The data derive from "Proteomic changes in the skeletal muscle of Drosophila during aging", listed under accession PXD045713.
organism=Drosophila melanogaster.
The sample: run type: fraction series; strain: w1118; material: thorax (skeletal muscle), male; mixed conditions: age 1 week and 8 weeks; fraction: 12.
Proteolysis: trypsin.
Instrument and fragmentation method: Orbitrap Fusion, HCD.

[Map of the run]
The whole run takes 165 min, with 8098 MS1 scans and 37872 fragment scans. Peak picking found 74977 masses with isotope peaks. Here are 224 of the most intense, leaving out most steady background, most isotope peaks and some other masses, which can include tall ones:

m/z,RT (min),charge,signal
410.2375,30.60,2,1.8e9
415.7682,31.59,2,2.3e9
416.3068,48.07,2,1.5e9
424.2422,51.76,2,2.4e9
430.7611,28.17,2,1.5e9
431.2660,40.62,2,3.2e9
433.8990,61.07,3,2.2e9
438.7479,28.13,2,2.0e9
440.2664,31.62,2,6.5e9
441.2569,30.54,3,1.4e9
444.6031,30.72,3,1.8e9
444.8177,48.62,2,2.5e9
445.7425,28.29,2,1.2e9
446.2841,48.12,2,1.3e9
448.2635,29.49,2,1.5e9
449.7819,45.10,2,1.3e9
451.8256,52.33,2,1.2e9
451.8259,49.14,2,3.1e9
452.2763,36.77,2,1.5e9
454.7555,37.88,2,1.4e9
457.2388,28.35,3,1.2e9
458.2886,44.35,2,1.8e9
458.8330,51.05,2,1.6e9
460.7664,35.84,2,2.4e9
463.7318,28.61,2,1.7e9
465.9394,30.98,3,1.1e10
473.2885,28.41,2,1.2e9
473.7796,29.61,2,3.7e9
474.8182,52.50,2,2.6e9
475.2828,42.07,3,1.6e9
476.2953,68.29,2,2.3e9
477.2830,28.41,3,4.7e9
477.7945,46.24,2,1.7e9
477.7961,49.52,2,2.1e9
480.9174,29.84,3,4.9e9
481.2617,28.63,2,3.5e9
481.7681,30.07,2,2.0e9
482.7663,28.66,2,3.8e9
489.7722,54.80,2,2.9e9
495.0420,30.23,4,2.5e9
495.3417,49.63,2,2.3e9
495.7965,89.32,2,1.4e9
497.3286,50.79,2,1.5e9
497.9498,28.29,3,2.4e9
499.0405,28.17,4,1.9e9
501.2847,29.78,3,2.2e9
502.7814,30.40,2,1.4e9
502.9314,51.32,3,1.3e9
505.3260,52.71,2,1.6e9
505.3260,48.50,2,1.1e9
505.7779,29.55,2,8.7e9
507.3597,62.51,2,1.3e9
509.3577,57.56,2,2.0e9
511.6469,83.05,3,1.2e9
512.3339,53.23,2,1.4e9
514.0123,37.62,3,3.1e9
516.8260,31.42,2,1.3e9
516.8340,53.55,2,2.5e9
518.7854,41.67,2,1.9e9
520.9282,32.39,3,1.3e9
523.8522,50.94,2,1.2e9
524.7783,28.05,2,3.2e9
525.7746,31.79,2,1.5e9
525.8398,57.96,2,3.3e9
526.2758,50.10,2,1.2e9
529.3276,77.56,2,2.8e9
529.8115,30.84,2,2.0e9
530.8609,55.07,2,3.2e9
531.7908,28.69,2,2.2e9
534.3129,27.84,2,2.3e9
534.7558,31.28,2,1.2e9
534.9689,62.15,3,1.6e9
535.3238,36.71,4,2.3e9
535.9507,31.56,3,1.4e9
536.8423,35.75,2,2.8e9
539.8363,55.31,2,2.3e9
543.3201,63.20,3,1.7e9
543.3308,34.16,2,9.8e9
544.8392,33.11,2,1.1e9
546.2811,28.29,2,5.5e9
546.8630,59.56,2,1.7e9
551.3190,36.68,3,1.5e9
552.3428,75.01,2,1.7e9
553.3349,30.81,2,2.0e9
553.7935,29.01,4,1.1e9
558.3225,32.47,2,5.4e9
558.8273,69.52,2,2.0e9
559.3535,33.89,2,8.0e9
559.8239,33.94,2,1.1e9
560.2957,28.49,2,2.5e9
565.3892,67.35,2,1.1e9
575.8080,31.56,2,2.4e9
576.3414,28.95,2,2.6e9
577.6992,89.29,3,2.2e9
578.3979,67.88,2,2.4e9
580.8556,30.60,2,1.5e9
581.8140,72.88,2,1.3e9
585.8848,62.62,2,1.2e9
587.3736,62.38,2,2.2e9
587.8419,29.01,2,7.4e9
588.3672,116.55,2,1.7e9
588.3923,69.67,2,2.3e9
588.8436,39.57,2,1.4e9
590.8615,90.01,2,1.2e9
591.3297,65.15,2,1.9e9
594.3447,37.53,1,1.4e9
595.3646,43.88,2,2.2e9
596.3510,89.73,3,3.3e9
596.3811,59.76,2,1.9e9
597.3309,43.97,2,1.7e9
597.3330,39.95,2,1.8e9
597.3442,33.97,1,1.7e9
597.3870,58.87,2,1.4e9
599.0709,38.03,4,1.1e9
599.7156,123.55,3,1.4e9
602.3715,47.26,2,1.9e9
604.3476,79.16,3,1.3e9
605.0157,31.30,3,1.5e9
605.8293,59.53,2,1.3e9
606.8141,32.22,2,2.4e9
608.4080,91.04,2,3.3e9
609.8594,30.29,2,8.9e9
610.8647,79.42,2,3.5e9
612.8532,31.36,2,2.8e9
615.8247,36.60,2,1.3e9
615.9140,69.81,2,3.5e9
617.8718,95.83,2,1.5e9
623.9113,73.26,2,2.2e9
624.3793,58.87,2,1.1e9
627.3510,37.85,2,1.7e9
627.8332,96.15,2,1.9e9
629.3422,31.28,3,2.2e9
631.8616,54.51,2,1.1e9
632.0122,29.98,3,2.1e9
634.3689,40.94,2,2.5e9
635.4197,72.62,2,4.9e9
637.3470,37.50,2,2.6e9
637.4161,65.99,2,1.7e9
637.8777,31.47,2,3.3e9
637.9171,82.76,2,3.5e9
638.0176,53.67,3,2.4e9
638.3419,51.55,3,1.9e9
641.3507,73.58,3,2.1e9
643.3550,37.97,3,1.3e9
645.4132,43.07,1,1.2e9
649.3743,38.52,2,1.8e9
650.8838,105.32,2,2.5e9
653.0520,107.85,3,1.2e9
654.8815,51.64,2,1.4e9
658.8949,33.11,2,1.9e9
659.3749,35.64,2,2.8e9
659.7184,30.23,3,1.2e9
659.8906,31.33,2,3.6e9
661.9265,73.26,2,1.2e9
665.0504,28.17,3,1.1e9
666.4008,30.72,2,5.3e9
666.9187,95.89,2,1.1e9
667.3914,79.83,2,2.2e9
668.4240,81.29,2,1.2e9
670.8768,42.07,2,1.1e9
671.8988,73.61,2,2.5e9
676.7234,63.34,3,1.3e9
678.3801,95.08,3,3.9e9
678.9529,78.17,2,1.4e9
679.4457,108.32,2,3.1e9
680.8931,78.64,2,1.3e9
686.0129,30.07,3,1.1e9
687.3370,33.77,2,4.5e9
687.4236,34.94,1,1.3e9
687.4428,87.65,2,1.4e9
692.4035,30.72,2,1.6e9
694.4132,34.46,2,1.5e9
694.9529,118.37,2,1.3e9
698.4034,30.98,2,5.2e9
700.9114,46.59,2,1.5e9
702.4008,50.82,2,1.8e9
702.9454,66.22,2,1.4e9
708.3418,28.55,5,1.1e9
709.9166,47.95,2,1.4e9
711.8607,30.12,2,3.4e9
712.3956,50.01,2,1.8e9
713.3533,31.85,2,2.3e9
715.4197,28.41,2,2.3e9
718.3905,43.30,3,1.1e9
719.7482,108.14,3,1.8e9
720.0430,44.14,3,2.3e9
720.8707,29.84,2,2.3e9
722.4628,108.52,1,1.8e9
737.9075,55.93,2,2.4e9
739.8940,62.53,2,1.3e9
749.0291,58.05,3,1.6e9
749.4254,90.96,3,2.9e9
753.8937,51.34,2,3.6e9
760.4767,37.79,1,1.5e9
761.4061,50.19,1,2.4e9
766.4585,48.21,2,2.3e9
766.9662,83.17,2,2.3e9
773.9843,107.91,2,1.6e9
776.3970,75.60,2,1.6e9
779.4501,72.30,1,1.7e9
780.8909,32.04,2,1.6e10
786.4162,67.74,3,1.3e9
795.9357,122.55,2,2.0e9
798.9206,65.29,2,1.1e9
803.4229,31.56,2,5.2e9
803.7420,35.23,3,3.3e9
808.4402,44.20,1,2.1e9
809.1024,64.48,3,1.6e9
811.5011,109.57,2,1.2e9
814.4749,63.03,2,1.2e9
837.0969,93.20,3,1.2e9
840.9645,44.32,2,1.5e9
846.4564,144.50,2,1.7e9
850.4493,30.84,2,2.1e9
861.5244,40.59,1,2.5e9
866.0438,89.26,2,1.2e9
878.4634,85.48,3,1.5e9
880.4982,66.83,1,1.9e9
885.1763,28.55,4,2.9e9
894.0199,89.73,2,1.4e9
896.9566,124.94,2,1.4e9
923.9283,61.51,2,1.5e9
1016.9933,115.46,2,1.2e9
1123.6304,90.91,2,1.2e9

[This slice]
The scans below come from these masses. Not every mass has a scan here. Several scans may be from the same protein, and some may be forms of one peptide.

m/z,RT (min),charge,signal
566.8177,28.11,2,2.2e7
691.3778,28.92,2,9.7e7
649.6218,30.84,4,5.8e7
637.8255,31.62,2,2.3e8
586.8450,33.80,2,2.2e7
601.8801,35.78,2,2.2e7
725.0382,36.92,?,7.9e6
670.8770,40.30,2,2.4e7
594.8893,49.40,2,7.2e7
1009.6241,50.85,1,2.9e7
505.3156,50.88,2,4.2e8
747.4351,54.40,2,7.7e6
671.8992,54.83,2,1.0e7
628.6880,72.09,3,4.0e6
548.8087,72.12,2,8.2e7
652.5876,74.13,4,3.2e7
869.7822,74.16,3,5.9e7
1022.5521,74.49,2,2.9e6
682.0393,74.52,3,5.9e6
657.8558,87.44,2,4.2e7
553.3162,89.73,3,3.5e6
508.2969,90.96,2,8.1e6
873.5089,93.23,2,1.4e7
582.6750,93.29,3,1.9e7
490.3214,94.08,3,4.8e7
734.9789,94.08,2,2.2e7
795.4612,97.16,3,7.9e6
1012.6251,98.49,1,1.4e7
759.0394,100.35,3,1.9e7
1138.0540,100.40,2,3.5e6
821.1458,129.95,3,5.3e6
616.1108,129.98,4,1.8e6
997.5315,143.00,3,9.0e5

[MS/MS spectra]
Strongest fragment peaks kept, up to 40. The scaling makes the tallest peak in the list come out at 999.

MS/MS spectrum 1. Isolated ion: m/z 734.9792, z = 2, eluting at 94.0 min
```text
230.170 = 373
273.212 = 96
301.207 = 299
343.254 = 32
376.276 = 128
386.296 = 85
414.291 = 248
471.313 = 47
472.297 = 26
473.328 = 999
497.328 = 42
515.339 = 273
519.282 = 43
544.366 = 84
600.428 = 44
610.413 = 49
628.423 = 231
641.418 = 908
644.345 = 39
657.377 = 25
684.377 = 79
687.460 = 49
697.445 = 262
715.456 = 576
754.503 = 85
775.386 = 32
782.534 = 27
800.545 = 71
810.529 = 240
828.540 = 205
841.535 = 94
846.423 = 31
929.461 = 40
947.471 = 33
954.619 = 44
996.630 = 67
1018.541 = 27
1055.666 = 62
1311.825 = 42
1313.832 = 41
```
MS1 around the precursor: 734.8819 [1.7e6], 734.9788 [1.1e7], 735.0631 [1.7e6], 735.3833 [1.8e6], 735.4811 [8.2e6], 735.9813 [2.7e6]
Top candidate: [TMT6plex]-AITLSIPAPK[TMT6plex]
Estimated probability: 0.99
Protein: Ankyrin (Ank, Q24241)
Peaks accounted for:
230.170  whole tag
273.212  a1
301.207  b1
376.276  y1
386.296  a2
414.291  b2
473.328  y2
497.328  b3-H2O
515.339  b3
544.366  y3
600.428  a4
610.413  b4-H2O
628.423  b4
641.418  y4
687.460  a5
697.445  b5-H2O
715.456  b5
754.503  y5
800.545  a6
810.529  b6-H2O
828.540  b6
841.535  y6
954.619  y7
996.630  b8
1055.666  y8

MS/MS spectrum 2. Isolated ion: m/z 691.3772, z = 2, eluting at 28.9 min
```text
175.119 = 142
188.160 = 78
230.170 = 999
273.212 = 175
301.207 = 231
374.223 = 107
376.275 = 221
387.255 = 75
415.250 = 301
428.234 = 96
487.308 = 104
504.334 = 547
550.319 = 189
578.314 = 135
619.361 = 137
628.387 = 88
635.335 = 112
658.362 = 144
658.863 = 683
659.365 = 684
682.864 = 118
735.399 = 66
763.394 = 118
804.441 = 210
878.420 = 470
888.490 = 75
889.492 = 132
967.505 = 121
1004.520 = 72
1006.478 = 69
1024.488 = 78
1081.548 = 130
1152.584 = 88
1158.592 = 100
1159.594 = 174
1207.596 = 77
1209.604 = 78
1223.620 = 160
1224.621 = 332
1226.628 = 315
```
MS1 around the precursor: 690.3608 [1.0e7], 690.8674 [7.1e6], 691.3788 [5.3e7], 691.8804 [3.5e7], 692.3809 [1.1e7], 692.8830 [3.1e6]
Top candidate: [TMT6plex]-ANYGQDQK[TMT6plex]
Estimated probability: 0.99
Protein: Ankyrin (Ank, Q24241)
Peaks accounted for:
230.170  whole tag
273.212  a1
301.207  b1
376.275  y1
387.255  a2
415.250  b2
487.308  y2-NH3
504.334  y2
550.319  a3
578.314  b3
619.361  y3
635.335  b4
682.864  parent-NH3++
735.399  a5
763.394  b5
804.441  y5
878.420  b6
967.505  y6
1006.478  b7
1081.548  y7

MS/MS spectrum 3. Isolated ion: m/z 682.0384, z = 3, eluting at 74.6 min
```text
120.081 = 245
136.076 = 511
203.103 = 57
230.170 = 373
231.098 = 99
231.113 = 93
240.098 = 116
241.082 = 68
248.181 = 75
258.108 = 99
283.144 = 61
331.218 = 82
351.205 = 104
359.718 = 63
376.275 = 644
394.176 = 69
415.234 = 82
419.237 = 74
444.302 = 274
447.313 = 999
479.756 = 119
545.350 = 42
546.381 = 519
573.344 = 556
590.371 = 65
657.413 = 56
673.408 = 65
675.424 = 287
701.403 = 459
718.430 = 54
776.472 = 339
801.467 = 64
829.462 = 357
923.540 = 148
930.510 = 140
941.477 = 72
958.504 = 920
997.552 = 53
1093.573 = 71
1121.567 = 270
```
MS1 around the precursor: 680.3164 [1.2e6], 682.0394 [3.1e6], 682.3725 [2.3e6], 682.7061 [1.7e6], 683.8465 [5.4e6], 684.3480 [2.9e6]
Top candidate: [TMT6plex]-TLEQQEYFTEVAK[TMT6plex]
Estimated probability: 0.99
Protein: Ankyrin (Ank, Q24241)
Peaks accounted for:
120.081  imm F
136.076  imm Y
203.103  int. TE-CO
230.170  whole tag
231.098  int. TE
240.098  int. EQ-H2O
258.108  int. EQ
331.218  b1
376.275  y1
444.302  b2
447.313  y2
545.350  a3
546.381  y3
573.344  b3
657.413  y4-H2O
673.408  a4
675.424  y4
701.403  b4
776.472  y5
801.467  a5
829.462  b5
923.540  y6
930.510  a6
941.477  b6-NH3
958.504  b6
1093.573  a7
1121.567  b7

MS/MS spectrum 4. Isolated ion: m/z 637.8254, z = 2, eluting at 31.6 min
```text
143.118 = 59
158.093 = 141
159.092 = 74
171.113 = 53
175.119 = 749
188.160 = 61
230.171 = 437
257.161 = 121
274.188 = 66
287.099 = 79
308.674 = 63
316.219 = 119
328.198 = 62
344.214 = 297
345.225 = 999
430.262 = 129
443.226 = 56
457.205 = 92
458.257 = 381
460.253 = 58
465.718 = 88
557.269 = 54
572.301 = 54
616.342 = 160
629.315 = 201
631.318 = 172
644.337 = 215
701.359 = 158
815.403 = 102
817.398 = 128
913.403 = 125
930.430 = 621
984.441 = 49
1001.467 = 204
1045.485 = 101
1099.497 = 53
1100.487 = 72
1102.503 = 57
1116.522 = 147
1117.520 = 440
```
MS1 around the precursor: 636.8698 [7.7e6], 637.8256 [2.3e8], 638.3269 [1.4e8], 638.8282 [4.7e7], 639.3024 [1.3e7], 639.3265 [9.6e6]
Top candidate: [TMT6plex]-NNWGNDAVR
Estimated probability: 0.99
Protein: RH70154p (CG9928, Q8SY60)
Peaks accounted for:
143.118  int. AV-CO
158.093  y1-NH3
159.092  imm W
171.113  int. AV
175.119  y1
230.171  whole tag
257.161  y2-NH3
274.188  y2
287.099  int. GND
316.219  a1
328.198  y3-NH3
344.214  b1
345.225  y3
430.262  a2
443.226  y4-NH3
458.257  b2
460.253  y4
557.269  y5-NH3
616.342  a3
629.315  parent-NH3++
631.318  y6
644.337  b3
701.359  b4
815.403  b5
817.398  y7
913.403  b6-NH3
930.430  b6
984.441  b7-NH3
1001.467  b7

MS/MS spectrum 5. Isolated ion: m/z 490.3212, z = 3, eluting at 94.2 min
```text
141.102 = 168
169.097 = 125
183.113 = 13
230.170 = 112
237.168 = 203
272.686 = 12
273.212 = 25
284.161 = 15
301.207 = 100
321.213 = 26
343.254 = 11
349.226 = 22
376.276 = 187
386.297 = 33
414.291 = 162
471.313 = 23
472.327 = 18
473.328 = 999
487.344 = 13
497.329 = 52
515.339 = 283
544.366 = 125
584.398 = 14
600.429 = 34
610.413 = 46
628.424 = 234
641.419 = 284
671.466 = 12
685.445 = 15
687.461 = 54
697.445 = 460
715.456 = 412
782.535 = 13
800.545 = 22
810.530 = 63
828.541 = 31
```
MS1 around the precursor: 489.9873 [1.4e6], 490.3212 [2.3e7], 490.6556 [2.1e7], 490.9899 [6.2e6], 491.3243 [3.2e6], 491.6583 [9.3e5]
The same neutral mass as scan 1, at another charge and at about the same time. The peaks in common include that scan's b3, b4, b5, b6, y1, y2, y3 and y4.
Top candidate: [TMT6plex]-AITLSIPAPK[TMT6plex]
Estimated probability: 0.99
Protein: Ankyrin (Ank, Q24241)
Peaks accounted for:
141.102  int. PA-CO
169.097  int. PA
230.170  whole tag
237.168  y2++
272.686  y3++
273.212  a1
301.207  b1
321.213  y4++
376.276  y1
386.297  a2
414.291  b2
473.328  y2
487.344  a3
497.329  b3-H2O
515.339  b3
544.366  y3
600.429  a4
610.413  b4-H2O
628.424  b4
641.419  y4
687.461  a5
697.445  b5-H2O
715.456  b5
800.545  a6
810.530  b6-H2O
828.541  b6

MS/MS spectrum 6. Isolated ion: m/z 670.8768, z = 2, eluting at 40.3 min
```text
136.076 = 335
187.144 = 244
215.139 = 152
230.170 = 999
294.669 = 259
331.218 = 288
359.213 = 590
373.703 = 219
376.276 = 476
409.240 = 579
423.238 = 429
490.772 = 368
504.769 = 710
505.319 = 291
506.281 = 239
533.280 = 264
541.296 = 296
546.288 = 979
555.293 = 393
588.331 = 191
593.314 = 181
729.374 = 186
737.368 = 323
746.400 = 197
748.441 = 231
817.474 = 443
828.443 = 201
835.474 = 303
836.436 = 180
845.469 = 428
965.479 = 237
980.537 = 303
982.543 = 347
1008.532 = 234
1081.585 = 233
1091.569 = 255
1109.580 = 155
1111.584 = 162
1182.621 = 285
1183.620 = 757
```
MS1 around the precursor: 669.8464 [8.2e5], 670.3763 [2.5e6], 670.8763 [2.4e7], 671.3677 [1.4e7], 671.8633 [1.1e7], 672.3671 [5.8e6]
Top candidate: [TMT6plex]-EFSGSVEK[TMT6plex]
Estimated probability: 0.99
Protein: Annexin B9 (AnxB9, P22464)
Peaks accounted for:
230.170  whole tag
331.218  a1
359.213  b1
376.276  y1
505.319  y2
506.281  b2
593.314  b3
737.368  b5
748.441  y5
835.474  y6
836.436  b6
965.479  b7
982.543  y7

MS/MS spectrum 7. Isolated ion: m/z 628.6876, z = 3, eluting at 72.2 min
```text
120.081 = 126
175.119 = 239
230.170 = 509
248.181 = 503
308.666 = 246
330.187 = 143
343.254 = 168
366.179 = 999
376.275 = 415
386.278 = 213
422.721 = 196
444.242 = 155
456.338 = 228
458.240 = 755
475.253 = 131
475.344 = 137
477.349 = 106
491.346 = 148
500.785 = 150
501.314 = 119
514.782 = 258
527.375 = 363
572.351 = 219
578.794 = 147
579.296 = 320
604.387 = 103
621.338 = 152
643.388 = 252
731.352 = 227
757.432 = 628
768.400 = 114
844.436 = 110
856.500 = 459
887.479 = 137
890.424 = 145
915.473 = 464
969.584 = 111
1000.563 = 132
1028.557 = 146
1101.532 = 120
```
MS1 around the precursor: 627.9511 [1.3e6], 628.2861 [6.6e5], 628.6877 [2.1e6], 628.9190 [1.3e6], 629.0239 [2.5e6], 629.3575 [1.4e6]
Top candidate: [TMT6plex]-RDDDIAIVNAAINVR
Estimated probability: 0.99
Protein: Xanthine dehydrogenase (ry, P10351)
Peaks accounted for:
175.119  y1
230.170  whole tag
308.666  b3++
366.179  b4++
422.721  b5++
458.240  b6++
501.314  y4
514.782  b7++
572.351  y5
621.338  b9++
643.388  y6
731.352  b4
757.432  y7
844.436  b5
856.500  y8
887.479  a6
915.473  b6
969.584  y9
1000.563  a7
1028.557  b7

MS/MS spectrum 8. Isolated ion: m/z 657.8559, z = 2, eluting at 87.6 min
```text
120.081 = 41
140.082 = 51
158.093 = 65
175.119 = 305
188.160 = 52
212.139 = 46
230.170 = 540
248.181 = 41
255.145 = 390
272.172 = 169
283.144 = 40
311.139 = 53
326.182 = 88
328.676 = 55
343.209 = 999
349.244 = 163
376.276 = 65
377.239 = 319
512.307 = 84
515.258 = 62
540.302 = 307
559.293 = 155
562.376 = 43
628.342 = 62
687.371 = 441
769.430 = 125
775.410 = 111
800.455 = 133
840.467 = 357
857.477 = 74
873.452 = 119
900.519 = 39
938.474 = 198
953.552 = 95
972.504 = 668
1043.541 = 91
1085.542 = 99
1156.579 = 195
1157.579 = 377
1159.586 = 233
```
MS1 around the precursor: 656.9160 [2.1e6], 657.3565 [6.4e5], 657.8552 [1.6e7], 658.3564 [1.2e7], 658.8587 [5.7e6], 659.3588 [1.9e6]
Top candidate: [TMT6plex]-FYFIGDAPR
Estimated probability: 0.99
Protein: Microtubule-associated protein Jupiter (Jupiter, Q9I7K0)
Peaks accounted for:
120.081  imm F
158.093  y1-NH3
175.119  y1
230.170  whole tag
255.145  y2-NH3
272.172  y2
283.144  int. YF-CO
311.139  int. YF
326.182  y3-NH3
343.209  y3
349.244  a1
377.239  b1
512.307  a2
515.258  y5
540.302  b2
628.342  y6
687.371  b3
775.410  y7
800.455  b4
857.477  b5
938.474  y8
972.504  b6
1043.541  b7

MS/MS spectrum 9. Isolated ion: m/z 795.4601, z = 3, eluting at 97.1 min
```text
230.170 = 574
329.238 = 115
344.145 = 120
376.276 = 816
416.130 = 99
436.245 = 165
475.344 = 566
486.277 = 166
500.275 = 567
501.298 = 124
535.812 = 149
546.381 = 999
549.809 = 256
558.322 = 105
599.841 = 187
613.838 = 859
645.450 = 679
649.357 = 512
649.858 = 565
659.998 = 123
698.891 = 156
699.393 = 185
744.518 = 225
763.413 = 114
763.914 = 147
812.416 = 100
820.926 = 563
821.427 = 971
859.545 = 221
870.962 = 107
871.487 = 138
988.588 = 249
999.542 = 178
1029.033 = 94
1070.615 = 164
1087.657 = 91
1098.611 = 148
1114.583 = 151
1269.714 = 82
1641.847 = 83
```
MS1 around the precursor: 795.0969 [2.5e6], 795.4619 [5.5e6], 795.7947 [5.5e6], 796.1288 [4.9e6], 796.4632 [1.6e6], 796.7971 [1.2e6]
Top candidate: [TMT6plex]-RDIQEQVQAVEDVVAVK[TMT6plex]
Estimated probability: 0.99
Protein: Mitochondrial potassium channel ATP-binding subunit (Dmel\CG1824, Q9VYL5)
Peaks accounted for:
230.170  whole tag
344.145  int. VED
376.276  y1
436.245  b5++
475.344  y2
500.275  b6++
501.298  b2
546.381  y3
549.809  b7++
613.838  b8++
645.450  y4
649.357  b9++
649.858  b9++ isotope
698.891  b10++
699.393  b10++ isotope
744.518  y5
763.413  b11++
763.914  b11++ isotope
812.416  b12-NH3++
820.926  b12++
821.427  b12++ isotope
859.545  y6
871.487  b5
988.588  y7
999.542  b6
1070.615  a7
1087.657  y8
1098.611  b7

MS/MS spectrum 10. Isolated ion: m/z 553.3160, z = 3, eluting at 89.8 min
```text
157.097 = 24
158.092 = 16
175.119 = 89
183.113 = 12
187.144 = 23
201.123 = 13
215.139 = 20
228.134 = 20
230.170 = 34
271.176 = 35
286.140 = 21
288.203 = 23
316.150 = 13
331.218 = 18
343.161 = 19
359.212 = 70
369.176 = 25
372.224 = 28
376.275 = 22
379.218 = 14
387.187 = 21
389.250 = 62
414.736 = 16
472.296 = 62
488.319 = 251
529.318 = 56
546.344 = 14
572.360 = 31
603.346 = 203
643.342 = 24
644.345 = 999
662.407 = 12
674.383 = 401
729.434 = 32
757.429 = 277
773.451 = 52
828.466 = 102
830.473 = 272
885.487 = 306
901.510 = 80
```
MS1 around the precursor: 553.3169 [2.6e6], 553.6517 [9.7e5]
Top candidate: [TMT6plex]-EIGDIAGVADVTIR
Estimated probability: 0.99
Protein: Transcription initiation factor IIB (TfIIB, P29052)
Peaks accounted for:
157.097  int. GV
158.092  y1-NH3
175.119  y1
183.113  int. VT-H2O
187.144  int. TI-CO
201.123  int. VT
215.139  int. TI
228.134  int. AGV
230.170  whole tag
271.176  y2-NH3
286.140  int. IGD
288.203  y2
316.150  int. DVT
331.218  a1
343.161  int. GVAD
359.212  b1
372.224  y3-NH3
387.187  int. ADVT
389.250  y3
472.296  b2
488.319  y4
529.318  b3
603.346  y5
644.345  b4
674.383  y6
729.434  a5
757.429  b5
773.451  y7
828.466  b6
830.473  y8
885.487  b7
901.510  y9

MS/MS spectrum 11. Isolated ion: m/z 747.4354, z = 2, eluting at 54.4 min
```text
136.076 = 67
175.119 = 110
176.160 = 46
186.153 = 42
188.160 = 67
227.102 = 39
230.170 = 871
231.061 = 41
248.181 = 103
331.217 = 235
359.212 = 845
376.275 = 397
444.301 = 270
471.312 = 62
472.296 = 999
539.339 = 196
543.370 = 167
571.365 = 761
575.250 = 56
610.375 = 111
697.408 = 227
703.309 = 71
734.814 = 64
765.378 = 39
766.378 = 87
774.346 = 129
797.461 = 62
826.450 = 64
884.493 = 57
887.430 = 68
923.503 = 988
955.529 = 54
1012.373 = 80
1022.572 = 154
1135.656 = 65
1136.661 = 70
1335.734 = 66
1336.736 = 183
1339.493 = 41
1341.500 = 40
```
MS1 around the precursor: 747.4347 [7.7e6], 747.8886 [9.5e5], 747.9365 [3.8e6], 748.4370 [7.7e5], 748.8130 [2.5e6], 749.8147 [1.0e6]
Top candidate: [TMT6plex]-EIVPESAYK[TMT6plex]
Estimated probability: 0.99
Protein: LD36945p (Dmel\CG16812, Q9VK18)
Peaks accounted for:
136.076  imm Y
227.102  int. PE
230.170  whole tag
331.217  a1
359.212  b1
376.275  y1
444.301  a2
472.296  b2
539.339  y2
543.370  a3
571.365  b3
610.375  y3
697.408  y4
797.461  b5
826.450  y5
884.493  b6
923.503  y6
955.529  b7
1022.572  y7
1135.656  y8
1136.661  y8 isotope

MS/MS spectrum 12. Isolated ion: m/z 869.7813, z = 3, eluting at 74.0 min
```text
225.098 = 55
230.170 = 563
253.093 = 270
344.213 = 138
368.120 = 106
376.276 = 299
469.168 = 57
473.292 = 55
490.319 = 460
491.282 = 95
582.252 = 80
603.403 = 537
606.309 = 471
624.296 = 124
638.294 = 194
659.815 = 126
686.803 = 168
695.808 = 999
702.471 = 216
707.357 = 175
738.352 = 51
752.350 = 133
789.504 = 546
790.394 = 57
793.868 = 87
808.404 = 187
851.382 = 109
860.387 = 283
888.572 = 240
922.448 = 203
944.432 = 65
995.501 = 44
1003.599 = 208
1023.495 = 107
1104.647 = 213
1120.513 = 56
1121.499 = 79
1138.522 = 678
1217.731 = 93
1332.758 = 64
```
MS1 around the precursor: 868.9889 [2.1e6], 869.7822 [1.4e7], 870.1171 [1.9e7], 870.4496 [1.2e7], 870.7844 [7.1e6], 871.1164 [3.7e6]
Top candidate: [TMT6plex]-NFDTTNTDHDLTDVSVLNK[TMT6plex]
Estimated probability: 0.99
Protein: Ankyrin (Ank, Q24241)
Peaks accounted for:
225.098  int. DH-CO
230.170  whole tag
253.093  int. DH
344.213  b1
368.120  int. DHD
376.276  y1
469.168  int. TDHD
473.292  y2-NH3
490.319  y2
491.282  b2
603.403  y3
606.309  b3
638.294  b9++
686.803  b10-H2O++
695.808  b10++
702.471  y4
707.357  b4
752.350  b11++
789.504  y5
790.394  b5-H2O
793.868  b12-H2O++
808.404  b5
851.382  b13-H2O++
860.387  b13++
888.572  y6
922.448  b6
944.432  b15-H2O++
995.501  a7
1003.599  y7
1023.495  b7
1104.647  y8
1120.513  b8-H2O
1121.499  b8-NH3
1138.522  b8
1217.731  y9
1332.758  y10

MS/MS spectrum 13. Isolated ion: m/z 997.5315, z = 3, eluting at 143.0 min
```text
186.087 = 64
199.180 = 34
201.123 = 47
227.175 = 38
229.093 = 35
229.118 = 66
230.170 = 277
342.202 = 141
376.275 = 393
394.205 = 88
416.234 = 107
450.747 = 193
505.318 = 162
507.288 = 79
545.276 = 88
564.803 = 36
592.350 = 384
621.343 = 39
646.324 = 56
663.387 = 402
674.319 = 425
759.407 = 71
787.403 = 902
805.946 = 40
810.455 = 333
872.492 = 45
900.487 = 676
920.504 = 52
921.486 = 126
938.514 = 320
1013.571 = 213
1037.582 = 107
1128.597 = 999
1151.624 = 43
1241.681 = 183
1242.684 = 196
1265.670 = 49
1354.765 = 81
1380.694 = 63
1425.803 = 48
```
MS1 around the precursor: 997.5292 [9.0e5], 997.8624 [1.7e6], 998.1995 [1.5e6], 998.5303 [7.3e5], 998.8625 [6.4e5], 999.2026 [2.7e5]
Top candidate: [TMT6plex]-ADEELLLDILANADNNVQFASEK[TMT6plex]
Estimated probability: 0.99
Protein: Uncharacterized protein, isoform K (Dmel\CG10508, M9PFU5)
Peaks accounted for:
186.087  int. AN
199.180  int. LL-CO
201.123  int. LD-CO
227.175  int. LL
229.093  int. NN
229.118  int. LD
230.170  whole tag
342.202  int. LLD
376.275  y1
416.234  b2
505.318  y2
545.276  b3
592.350  y3
646.324  a4
663.387  y4
674.319  b4
759.407  a5
787.403  b5
810.455  y5
872.492  a6
900.487  b6
920.504  y6-H2O
921.486  y6-NH3
938.514  y6
1013.571  b7
1037.582  y7
1128.597  b8
1151.624  y8
1241.681  b9
1242.684  b9 isotope
1265.670  y9
1354.765  b10
1380.694  y10
1425.803  b11

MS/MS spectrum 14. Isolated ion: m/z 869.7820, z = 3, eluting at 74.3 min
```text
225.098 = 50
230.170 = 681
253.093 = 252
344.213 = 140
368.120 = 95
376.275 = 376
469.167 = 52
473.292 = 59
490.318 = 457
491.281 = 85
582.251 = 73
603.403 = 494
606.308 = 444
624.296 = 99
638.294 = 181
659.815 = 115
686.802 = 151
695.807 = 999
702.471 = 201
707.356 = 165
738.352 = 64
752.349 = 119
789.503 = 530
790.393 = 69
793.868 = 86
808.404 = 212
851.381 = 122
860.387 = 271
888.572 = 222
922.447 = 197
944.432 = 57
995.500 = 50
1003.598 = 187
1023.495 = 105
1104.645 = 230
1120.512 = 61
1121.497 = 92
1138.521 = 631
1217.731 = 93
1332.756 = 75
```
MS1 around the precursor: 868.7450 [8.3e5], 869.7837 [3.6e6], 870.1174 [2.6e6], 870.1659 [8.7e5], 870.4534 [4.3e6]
Same precursor as scan 12 and at about the same time. Recurring here: that scan's y3, y4, y5, y6, y7, y8, y9 and y10.
Top candidate: [TMT6plex]-NFDTTNTDHDLTDVSVLNK[TMT6plex]
Estimated probability: 0.99
Protein: Ankyrin (Ank, Q24241)
Peaks accounted for:
225.098  int. DH-CO
230.170  whole tag
253.093  int. DH
344.213  b1
368.120  int. DHD
376.275  y1
469.167  int. TDHD
473.292  y2-NH3
490.318  y2
491.281  b2
603.403  y3
606.308  b3
638.294  b9++
686.802  b10-H2O++
695.807  b10++
702.471  y4
707.356  b4
752.349  b11++
789.503  y5
790.393  b5-H2O
793.868  b12-H2O++
808.404  b5
851.381  b13-H2O++
860.387  b13++
888.572  y6
922.447  b6
944.432  b15-H2O++
995.500  a7
1003.598  y7
1023.495  b7
1104.645  y8
1120.512  b8-H2O
1121.497  b8-NH3
1138.521  b8
1217.731  y9
1332.756  y10

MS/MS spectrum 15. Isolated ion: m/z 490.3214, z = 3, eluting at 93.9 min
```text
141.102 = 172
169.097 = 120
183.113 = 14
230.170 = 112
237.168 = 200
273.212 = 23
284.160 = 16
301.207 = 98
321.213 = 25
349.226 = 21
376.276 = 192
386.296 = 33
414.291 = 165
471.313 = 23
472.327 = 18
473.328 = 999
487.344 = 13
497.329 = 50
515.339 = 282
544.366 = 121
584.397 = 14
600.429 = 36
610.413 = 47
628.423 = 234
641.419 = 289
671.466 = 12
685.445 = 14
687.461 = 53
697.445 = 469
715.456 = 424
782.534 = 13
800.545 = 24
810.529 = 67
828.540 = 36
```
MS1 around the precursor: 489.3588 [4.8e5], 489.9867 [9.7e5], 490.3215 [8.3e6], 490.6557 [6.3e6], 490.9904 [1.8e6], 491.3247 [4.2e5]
Same precursor as scan 5 and at about the same time. Shared peaks include scan 5's b5, b6, y1, y2, y2++, y3, y4 and y4++.
Top candidate: [TMT6plex]-AITLSIPAPK[TMT6plex]
Estimated probability: 0.99
Protein: Ankyrin (Ank, Q24241)
Peaks accounted for:
141.102  int. PA-CO
169.097  int. PA
230.170  whole tag
237.168  y2++
273.212  a1
301.207  b1
321.213  y4++
376.276  y1
386.296  a2
414.291  b2
473.328  y2
487.344  a3
497.329  b3-H2O
515.339  b3
544.366  y3
600.429  a4
610.413  b4-H2O
628.423  b4
641.419  y4
687.461  a5
697.445  b5-H2O
715.456  b5
800.545  a6
810.529  b6-H2O
828.540  b6

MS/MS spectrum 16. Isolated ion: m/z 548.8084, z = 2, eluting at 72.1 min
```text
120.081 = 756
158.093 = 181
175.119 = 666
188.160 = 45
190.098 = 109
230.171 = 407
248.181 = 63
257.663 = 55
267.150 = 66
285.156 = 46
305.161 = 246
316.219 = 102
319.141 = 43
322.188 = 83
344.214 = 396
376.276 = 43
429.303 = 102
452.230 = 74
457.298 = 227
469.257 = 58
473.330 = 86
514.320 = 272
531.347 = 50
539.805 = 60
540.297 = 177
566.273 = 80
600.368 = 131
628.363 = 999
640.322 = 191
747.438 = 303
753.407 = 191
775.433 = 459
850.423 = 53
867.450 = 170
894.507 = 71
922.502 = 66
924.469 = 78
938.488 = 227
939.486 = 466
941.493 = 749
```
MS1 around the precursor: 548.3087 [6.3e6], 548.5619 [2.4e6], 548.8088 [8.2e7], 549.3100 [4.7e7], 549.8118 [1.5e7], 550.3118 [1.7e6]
Top candidate: [TMT6plex]-NLGNFFR
Estimated probability: 0.99
Protein: LP10922p (Dmel\CG5618, Q9VPH6)
Peaks accounted for:
120.081  imm F
158.093  y1-NH3
175.119  y1
230.171  whole tag
285.156  int. LGN
305.161  y2-NH3
316.219  a1
319.141  int. GNF
322.188  y2
344.214  b1
429.303  a2
452.230  y3-NH3
457.298  b2
469.257  y3
514.320  b3
539.805  parent-H2O++
540.297  parent-NH3++
566.273  y4-NH3
600.368  a4
628.363  b4
640.322  y5
747.438  a5
753.407  y6
775.433  b5
894.507  a6
922.502  b6

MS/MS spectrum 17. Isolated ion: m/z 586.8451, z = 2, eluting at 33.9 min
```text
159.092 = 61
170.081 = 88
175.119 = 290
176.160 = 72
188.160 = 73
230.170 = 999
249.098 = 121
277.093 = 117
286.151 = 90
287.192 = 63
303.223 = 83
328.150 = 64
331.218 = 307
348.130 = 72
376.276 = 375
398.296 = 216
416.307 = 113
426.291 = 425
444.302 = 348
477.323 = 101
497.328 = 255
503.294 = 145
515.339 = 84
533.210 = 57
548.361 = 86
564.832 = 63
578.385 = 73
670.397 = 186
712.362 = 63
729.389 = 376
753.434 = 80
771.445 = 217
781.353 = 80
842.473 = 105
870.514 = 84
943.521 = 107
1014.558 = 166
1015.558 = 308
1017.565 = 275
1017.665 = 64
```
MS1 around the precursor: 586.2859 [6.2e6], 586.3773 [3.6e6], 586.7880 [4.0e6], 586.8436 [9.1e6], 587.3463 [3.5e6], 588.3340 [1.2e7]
Top candidate: [TMT6plex]-TIPETVQR
Estimated probability: 0.99
Protein: Head-specific guanylate cyclase (Gycalpha99B, Q07093)
Peaks accounted for:
175.119  y1
230.170  whole tag
286.151  y2-NH3
303.223  a1
328.150  int. PET
331.218  b1
416.307  a2
426.291  b2-H2O
444.302  b2
503.294  y4
670.397  b4
712.362  y6-NH3
729.389  y6
753.434  b5-H2O
771.445  b5
842.473  y7
870.514  b6

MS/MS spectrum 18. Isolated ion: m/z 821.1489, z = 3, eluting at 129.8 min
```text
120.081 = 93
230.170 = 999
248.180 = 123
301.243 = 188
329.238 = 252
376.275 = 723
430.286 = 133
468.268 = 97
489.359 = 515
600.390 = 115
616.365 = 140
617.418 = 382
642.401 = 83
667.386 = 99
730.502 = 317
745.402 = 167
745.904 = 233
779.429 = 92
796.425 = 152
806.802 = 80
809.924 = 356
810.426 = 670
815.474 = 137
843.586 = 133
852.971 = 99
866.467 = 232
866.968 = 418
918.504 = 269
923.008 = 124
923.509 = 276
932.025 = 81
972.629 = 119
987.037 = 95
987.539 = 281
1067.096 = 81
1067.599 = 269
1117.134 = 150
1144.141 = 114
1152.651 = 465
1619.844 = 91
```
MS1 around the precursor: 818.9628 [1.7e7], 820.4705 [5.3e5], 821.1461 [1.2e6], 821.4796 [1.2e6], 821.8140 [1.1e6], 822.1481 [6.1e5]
Top candidate: [TMT6plex]-VTWYRPTNLEELLQLK[TMT6plex]
Estimated probability: 0.99
Protein: Xanthine dehydrogenase (ry, P10351)
Peaks accounted for:
230.170  whole tag
301.243  a1
329.238  b1
376.275  y1
430.286  b2
468.268  b5++
489.359  y2
600.390  y3-NH3
616.365  b3
617.418  y3
730.502  y4
745.402  b10++
745.904  b10++ isotope
779.429  b4
809.924  b11++
810.426  b11++ isotope
815.474  parent-NH3+++
843.586  y5
866.467  b12++
866.968  b12++ isotope
918.504  b5-NH3
923.008  b13++
972.629  y6
987.037  b14++
1067.096  y15++

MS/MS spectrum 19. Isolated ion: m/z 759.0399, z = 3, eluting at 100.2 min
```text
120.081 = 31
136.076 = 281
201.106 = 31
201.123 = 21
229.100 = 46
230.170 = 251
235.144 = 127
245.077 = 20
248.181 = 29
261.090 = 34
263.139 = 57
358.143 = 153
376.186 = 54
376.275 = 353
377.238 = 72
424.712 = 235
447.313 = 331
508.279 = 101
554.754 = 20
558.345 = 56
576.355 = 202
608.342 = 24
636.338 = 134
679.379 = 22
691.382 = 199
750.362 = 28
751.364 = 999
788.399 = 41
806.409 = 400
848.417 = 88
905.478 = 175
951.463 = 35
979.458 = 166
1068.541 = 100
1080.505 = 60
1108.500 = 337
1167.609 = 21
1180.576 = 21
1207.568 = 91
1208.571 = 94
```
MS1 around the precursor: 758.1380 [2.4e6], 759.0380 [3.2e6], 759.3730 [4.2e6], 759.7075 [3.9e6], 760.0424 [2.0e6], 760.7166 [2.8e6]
Top candidate: [TMT6plex]-FMQDPMEVYVDDEAK[TMT6plex]
Estimated probability: 0.99
Protein: ATP-dependent RNA helicase WM6 (Hel25E, Q27268)
Peaks accounted for:
120.081  imm F
136.076  imm Y
201.106  int. PM-CO
229.100  int. PM
230.170  whole tag
235.144  int. VY-CO
245.077  int. DE
261.090  int. ME
263.139  int. VY
358.143  int. PME
376.275  y1
377.238  b1
447.313  y2
508.279  b2
558.345  y3-H2O
576.355  y3
608.342  a3
636.338  b3
691.382  y4
751.364  b4
788.399  y5-H2O
806.409  y5
848.417  b5
905.478  y6
951.463  a6
979.458  b6
1068.541  y7
1080.505  a7
1108.500  b7
1167.609  y8
1207.568  b8
1208.571  b8 isotope

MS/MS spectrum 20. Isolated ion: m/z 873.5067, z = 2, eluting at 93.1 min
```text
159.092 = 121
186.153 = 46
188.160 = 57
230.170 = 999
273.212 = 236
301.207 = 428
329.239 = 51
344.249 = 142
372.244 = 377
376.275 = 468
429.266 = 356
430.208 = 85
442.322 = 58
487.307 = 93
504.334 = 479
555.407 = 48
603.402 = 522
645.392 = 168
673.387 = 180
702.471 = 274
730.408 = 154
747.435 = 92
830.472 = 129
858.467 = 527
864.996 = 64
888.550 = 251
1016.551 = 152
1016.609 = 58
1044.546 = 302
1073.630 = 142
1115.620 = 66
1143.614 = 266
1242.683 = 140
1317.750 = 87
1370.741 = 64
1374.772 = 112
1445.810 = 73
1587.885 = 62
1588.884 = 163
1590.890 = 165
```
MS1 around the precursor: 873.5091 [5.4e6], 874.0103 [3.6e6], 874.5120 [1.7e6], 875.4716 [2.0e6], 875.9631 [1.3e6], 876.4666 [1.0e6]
Top candidate: [TMT6plex]-AAGPFGQWVVQK[TMT6plex]
Estimated probability: 0.99
Protein: 1-acylglycerol-3-phosphate O-acyltransferase ABHD5 (puml, Q5U191)
Peaks accounted for:
159.092  imm W
230.170  whole tag
273.212  a1
301.207  b1
344.249  a2
372.244  b2
376.275  y1
429.266  b3
430.208  int. PFGQ
487.307  y2-NH3
504.334  y2
603.402  y3
645.392  a5
673.387  b5
702.471  y4
730.408  b6
830.472  a7
858.467  b7
864.996  parent-NH3++
888.550  y5
1016.551  a8
1016.609  y6
1044.546  b8
1073.630  y7
1115.620  a9
1143.614  b9
1242.683  b10
1317.750  y9
1370.741  b11
1374.772  y10
1445.810  y11

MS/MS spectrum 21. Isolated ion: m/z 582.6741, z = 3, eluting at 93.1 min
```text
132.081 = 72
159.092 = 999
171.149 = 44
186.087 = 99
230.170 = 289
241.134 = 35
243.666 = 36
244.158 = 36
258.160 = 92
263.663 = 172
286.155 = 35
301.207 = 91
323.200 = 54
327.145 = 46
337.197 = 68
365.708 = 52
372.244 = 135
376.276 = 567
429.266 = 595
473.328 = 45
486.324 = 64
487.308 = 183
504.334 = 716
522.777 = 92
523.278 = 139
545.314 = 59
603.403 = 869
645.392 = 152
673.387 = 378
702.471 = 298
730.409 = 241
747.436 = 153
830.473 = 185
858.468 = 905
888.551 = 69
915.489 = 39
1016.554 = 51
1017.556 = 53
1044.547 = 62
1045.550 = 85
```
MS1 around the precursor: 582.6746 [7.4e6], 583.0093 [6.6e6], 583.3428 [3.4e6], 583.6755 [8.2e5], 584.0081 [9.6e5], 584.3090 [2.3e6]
Same neutral mass as scan 20, at another charge and at about the same time. The peaks in common include scan 20's b6, b7, b8, y1, y2, y3, y4 and y5.
Top candidate: [TMT6plex]-AAGPFGQWVVQK[TMT6plex]
Estimated probability: 0.99
Protein: 1-acylglycerol-3-phosphate O-acyltransferase ABHD5 (puml, Q5U191)
Peaks accounted for:
159.092  imm W
186.087  int. GQ
230.170  whole tag
244.158  y2-NH3++
258.160  int. WV-CO
286.155  int. WV
301.207  b1
372.244  b2
376.276  y1
429.266  b3
486.324  y2-H2O
487.308  y2-NH3
504.334  y2
603.403  y3
645.392  a5
673.387  b5
702.471  y4
730.409  b6
830.473  a7
858.468  b7
888.551  y5
1016.554  a8
1017.556  a8 isotope
1044.547  b8

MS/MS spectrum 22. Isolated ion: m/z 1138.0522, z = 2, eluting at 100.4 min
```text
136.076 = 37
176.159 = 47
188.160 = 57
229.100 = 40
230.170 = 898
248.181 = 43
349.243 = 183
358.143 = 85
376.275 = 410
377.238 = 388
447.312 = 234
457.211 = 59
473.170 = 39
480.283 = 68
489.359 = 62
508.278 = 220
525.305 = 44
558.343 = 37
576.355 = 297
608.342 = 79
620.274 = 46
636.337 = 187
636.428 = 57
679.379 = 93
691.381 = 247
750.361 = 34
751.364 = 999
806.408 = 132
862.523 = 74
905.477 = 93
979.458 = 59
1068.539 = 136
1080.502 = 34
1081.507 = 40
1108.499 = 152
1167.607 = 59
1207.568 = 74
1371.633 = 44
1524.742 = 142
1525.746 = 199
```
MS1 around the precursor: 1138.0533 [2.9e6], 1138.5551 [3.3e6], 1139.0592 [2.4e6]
Same neutral mass as scan 19, at another charge and at about the same time. The peaks in common include scan 19's y1, y2, y3, y4, y5, y6, y7 and y8.
Top candidate: [TMT6plex]-FMQDPMEVYVDDEAK[TMT6plex]
Estimated probability: 0.99
Protein: ATP-dependent RNA helicase WM6 (Hel25E, Q27268)
Peaks accounted for:
136.076  imm Y
229.100  int. PM
230.170  whole tag
349.243  a1
358.143  int. PME
376.275  y1
377.238  b1
447.312  y2
457.211  int. PMEV
473.170  int. DPME
480.283  a2
508.278  b2
558.343  y3-H2O
576.355  y3
608.342  a3
620.274  int. PMEVY
636.337  b3
691.381  y4
751.364  b4
806.408  y5
905.477  y6
979.458  b6
1068.539  y7
1080.502  a7
1081.507  a7 isotope
1108.499  b7
1167.607  y8
1207.568  b8
1524.742  y11
1525.746  y11 isotope

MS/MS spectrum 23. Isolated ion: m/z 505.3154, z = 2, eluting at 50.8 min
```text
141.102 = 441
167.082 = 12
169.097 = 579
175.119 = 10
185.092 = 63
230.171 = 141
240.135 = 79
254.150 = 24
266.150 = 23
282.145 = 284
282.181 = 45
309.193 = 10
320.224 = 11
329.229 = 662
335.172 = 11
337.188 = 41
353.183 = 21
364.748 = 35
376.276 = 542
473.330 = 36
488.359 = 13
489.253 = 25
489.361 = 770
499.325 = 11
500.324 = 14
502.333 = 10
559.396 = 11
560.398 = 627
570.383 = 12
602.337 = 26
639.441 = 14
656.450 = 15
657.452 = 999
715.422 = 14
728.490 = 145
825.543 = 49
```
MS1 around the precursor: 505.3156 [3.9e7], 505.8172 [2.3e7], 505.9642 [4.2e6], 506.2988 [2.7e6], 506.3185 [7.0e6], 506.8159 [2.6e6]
Top candidate: [Acetyl]-AAPAPALK[TMT6plex]
Estimated probability: 0.99
Protein: MIP21378p (D5AEL7)
Peaks accounted for:
141.102  int. AP-CO
167.082  b2-H2O
169.097  int. AP
185.092  b2
230.171  whole tag
240.135  int. APA
254.150  a3
266.150  int. PAP
282.145  b3
282.181  int. PAL
329.229  y4++
335.172  b4-H2O
337.188  int. APAP
353.183  b4
364.748  y5++
376.276  y1
489.361  y2
560.398  y3
639.441  y4-H2O
657.452  y4
728.490  y5
825.543  y6

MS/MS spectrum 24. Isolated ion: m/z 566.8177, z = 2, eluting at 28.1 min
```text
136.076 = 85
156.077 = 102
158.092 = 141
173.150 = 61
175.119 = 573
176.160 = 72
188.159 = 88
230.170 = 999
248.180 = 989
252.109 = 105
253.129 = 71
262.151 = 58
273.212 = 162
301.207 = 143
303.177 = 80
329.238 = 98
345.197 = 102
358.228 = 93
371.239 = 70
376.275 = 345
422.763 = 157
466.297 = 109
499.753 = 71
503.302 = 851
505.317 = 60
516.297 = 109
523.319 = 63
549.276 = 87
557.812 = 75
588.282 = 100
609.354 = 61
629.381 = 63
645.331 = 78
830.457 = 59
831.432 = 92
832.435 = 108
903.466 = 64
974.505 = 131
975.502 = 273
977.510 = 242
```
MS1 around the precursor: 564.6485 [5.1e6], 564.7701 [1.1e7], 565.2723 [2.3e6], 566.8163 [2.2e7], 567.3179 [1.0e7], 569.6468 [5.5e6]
Top candidate: [TMT6plex]-GTQLSGGQR
Estimated probability: 0.85
Protein: Mitochondrial potassium channel ATP-binding subunit (Dmel\CG1824, Q9VYL5)
Peaks accounted for:
158.092  y1-NH3
175.119  y1
230.170  whole tag
303.177  y2
516.297  b3
557.812  parent-H2O++
629.381  b4
830.457  b7

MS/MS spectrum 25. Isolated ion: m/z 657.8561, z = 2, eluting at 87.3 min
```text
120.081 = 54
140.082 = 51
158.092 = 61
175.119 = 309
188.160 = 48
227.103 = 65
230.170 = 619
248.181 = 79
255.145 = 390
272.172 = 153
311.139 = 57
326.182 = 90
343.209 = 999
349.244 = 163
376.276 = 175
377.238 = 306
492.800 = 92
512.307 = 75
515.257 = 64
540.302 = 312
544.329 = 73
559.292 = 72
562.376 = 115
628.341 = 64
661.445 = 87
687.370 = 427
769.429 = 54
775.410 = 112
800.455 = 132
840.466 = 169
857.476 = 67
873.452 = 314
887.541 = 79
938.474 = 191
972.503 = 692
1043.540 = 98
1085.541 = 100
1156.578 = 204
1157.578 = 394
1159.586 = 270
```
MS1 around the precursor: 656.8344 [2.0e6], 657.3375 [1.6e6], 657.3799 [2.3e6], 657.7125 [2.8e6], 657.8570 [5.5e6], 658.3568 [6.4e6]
The same precursor as scan 8 and at about the same time. Shared peaks include scan 8's b7, y1, y2, y3, y5, y6, y7 and y8.
Top candidate: [TMT6plex]-FYFIGDAPR
Estimated probability: 0.99
Protein: Microtubule-associated protein Jupiter (Jupiter, Q9I7K0)
Peaks accounted for:
120.081  imm F
158.092  y1-NH3
175.119  y1
230.170  whole tag
255.145  y2-NH3
272.172  y2
311.139  int. YF
326.182  y3-NH3
343.209  y3
349.244  a1
377.238  b1
512.307  a2
515.257  y5
540.302  b2
628.341  y6
687.370  b3
775.410  y7
800.455  b4
857.476  b5
938.474  y8
972.503  b6
1043.540  b7

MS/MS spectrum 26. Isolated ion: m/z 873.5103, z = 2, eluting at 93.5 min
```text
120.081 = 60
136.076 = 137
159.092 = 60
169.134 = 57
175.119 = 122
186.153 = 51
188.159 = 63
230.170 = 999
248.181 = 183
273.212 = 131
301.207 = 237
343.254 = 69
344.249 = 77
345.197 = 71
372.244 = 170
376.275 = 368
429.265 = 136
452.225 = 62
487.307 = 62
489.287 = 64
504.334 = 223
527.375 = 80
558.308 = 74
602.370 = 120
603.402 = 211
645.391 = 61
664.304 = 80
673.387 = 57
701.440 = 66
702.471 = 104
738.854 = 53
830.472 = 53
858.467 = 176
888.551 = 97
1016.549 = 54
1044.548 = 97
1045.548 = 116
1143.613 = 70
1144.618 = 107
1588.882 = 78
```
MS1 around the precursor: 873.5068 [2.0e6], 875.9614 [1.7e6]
The same neutral mass as scan 21, at another charge and at about the same time. Shared peaks include scan 21's b5, b7, b8, y1, y2, y3, y4 and y5.
Top candidate: [TMT6plex]-AAGPFGQWVVQK[TMT6plex]
Estimated probability: 0.99
Protein: 1-acylglycerol-3-phosphate O-acyltransferase ABHD5 (puml, Q5U191)
Peaks accounted for:
120.081  imm F
159.092  imm W
230.170  whole tag
273.212  a1
301.207  b1
344.249  a2
372.244  b2
376.275  y1
429.265  b3
487.307  y2-NH3
504.334  y2
603.402  y3
645.391  a5
673.387  b5
702.471  y4
830.472  a7
858.467  b7
888.551  y5
1016.549  a8
1044.548  b8
1045.548  b8 isotope
1143.613  b9

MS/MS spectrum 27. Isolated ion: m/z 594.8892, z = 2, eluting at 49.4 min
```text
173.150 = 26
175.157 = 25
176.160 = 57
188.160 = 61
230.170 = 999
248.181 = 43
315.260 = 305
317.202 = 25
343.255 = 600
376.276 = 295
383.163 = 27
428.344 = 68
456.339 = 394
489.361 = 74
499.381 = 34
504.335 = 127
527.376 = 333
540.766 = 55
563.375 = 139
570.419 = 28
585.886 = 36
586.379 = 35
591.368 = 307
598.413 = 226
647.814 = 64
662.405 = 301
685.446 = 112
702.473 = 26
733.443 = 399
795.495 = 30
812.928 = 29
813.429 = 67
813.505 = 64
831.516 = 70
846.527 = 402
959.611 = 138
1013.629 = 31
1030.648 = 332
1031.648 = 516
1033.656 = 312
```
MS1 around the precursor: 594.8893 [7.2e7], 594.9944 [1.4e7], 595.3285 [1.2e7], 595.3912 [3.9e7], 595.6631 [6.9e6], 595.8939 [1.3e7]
Top candidate: [TMT6plex]-LLAASQK[TMT6plex]
Estimated probability: 0.99
Protein: ATPase H(+)-transporting accessory protein 2 (ATP6AP2, Q9VHG4)
Peaks accounted for:
230.170  whole tag
315.260  a1
343.255  b1
376.276  y1
428.344  a2
456.339  b2
499.381  a3
504.335  y2
527.376  b3
570.419  a4
585.886  parent-H2O++
586.379  parent-NH3++
591.368  y3
598.413  b4
662.405  y4
685.446  b5
733.443  y5
795.495  b6-H2O
813.505  b6
846.527  y6

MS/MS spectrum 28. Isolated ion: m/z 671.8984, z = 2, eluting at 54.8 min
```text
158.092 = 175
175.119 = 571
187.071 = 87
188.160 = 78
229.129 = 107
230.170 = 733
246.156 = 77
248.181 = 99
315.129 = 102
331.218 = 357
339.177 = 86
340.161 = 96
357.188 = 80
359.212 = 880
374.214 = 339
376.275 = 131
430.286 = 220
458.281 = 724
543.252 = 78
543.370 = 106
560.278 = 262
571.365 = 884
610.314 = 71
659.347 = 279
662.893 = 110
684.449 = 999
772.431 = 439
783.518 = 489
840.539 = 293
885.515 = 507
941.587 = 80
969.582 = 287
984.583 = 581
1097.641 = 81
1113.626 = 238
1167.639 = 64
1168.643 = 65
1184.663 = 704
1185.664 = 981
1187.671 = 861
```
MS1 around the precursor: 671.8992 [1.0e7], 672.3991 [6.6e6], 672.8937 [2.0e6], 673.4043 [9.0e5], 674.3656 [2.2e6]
Top candidate: [TMT6plex]-EVILVGEQAR
Estimated probability: 0.99
Protein: Head-specific guanylate cyclase (Gycalpha99B, Q07093)
Peaks accounted for:
158.092  y1-NH3
175.119  y1
187.071  int. GE
229.129  y2-NH3
230.170  whole tag
246.156  y2
315.129  int. GEQ
331.218  a1
357.188  y3-NH3
359.212  b1
374.214  y3
430.286  a2
458.281  b2
543.252  y5-NH3
543.370  a3
560.278  y5
571.365  b3
659.347  y6
662.893  parent-H2O++
684.449  b4
772.431  y7
783.518  b5
840.539  b6
885.515  y8
941.587  a7
969.582  b7
984.583  y9
1097.641  b8

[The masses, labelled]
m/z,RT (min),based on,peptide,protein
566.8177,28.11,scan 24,[TMT6plex]-GTQLSGGQR,Mitochondrial potassium channel ATP-binding subunit (Q9VYL5)
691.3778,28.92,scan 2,[TMT6plex]-ANYGQDQK[TMT6plex],Ank
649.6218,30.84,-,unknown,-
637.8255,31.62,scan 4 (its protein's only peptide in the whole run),[TMT6plex]-NNWGNDAVR,RH70154p (Q8SY60) (rests on one peptide)
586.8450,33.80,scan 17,[TMT6plex]-TIPETVQR,Gycalpha99B
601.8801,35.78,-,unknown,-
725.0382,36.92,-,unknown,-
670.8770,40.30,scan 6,[TMT6plex]-EFSGSVEK[TMT6plex],AnxB9
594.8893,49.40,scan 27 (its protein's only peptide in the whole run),[TMT6plex]-LLAASQK[TMT6plex],ATP6AP2 (rests on one peptide)
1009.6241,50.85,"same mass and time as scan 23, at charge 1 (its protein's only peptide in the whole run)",[Acetyl]-AAPAPALK[TMT6plex],MIP21378p (D5AEL7) (rests on one peptide)
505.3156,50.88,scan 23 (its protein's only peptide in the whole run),[Acetyl]-AAPAPALK[TMT6plex],MIP21378p (D5AEL7) (rests on one peptide)
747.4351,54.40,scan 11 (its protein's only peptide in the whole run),[TMT6plex]-EIVPESAYK[TMT6plex],LD36945p (Q9VK18) (rests on one peptide)
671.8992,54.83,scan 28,[TMT6plex]-EVILVGEQAR,Gycalpha99B
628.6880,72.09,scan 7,[TMT6plex]-RDDDIAIVNAAINVR,ry
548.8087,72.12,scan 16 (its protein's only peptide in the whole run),[TMT6plex]-NLGNFFR,LP10922p (Q9VPH6) (rests on one peptide)
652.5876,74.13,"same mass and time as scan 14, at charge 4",[TMT6plex]-NFDTTNTDHDLTDVSVLNK[TMT6plex],Ank
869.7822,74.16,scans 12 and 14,[TMT6plex]-NFDTTNTDHDLTDVSVLNK[TMT6plex],Ank
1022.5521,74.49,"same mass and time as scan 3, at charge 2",[TMT6plex]-TLEQQEYFTEVAK[TMT6plex],Ank
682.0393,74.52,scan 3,[TMT6plex]-TLEQQEYFTEVAK[TMT6plex],Ank
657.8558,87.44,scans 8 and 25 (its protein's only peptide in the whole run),[TMT6plex]-FYFIGDAPR,Jupiter (rests on one peptide)
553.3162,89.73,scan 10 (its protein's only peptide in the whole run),[TMT6plex]-EIGDIAGVADVTIR,TfIIB (rests on one peptide)
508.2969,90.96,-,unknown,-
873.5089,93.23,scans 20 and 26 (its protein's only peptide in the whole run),[TMT6plex]-AAGPFGQWVVQK[TMT6plex],puml (rests on one peptide)
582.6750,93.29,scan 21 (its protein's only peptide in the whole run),[TMT6plex]-AAGPFGQWVVQK[TMT6plex],puml (rests on one peptide)
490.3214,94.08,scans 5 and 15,[TMT6plex]-AITLSIPAPK[TMT6plex],Ank
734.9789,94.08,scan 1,[TMT6plex]-AITLSIPAPK[TMT6plex],Ank
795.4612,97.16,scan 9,[TMT6plex]-RDIQEQVQAVEDVVAVK[TMT6plex],Mitochondrial potassium channel ATP-binding subunit (Q9VYL5)
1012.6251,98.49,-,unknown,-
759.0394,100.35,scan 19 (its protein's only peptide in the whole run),[TMT6plex]-FMQDPMEVYVDDEAK[TMT6plex],Hel25E (rests on one peptide)
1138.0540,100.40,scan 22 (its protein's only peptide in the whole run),[TMT6plex]-FMQDPMEVYVDDEAK[TMT6plex],Hel25E (rests on one peptide)
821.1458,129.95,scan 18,[TMT6plex]-VTWYRPTNLEELLQLK[TMT6plex],ry
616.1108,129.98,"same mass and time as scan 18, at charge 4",[TMT6plex]-VTWYRPTNLEELLQLK[TMT6plex],ry
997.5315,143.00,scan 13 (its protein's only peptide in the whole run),[TMT6plex]-ADEELLLDILANADNNVQFASEK[TMT6plex],"Uncharacterized protein, isoform K (M9PFU5) (rests on one peptide)"

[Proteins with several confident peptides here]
- Scans 1, 2, 3, 5, 12, 14 and 15: 4 peptides of Ankyrin (Ank, Q24241). These scans cover residues 872-898, 1154-1163 and 1283-1295 of its 1549 residues.
- Scans 7 and 18: 2 peptides of Xanthine dehydrogenase (ry, P10351). These scans cover residues 232-247 and 429-443 of its 1335 residues.
- Scans 9 and 24: 2 peptides of Mitochondrial potassium channel ATP-binding subunit (Dmel\CG1824, Q9VYL5). These scans cover residues 599-607 and 703-719 of its 761 residues.
- Scans 17 and 28: 2 peptides of Head-specific guanylate cyclase (Gycalpha99B, Q07093). These scans cover residues 243-250 and 396-405 of its 676 residues.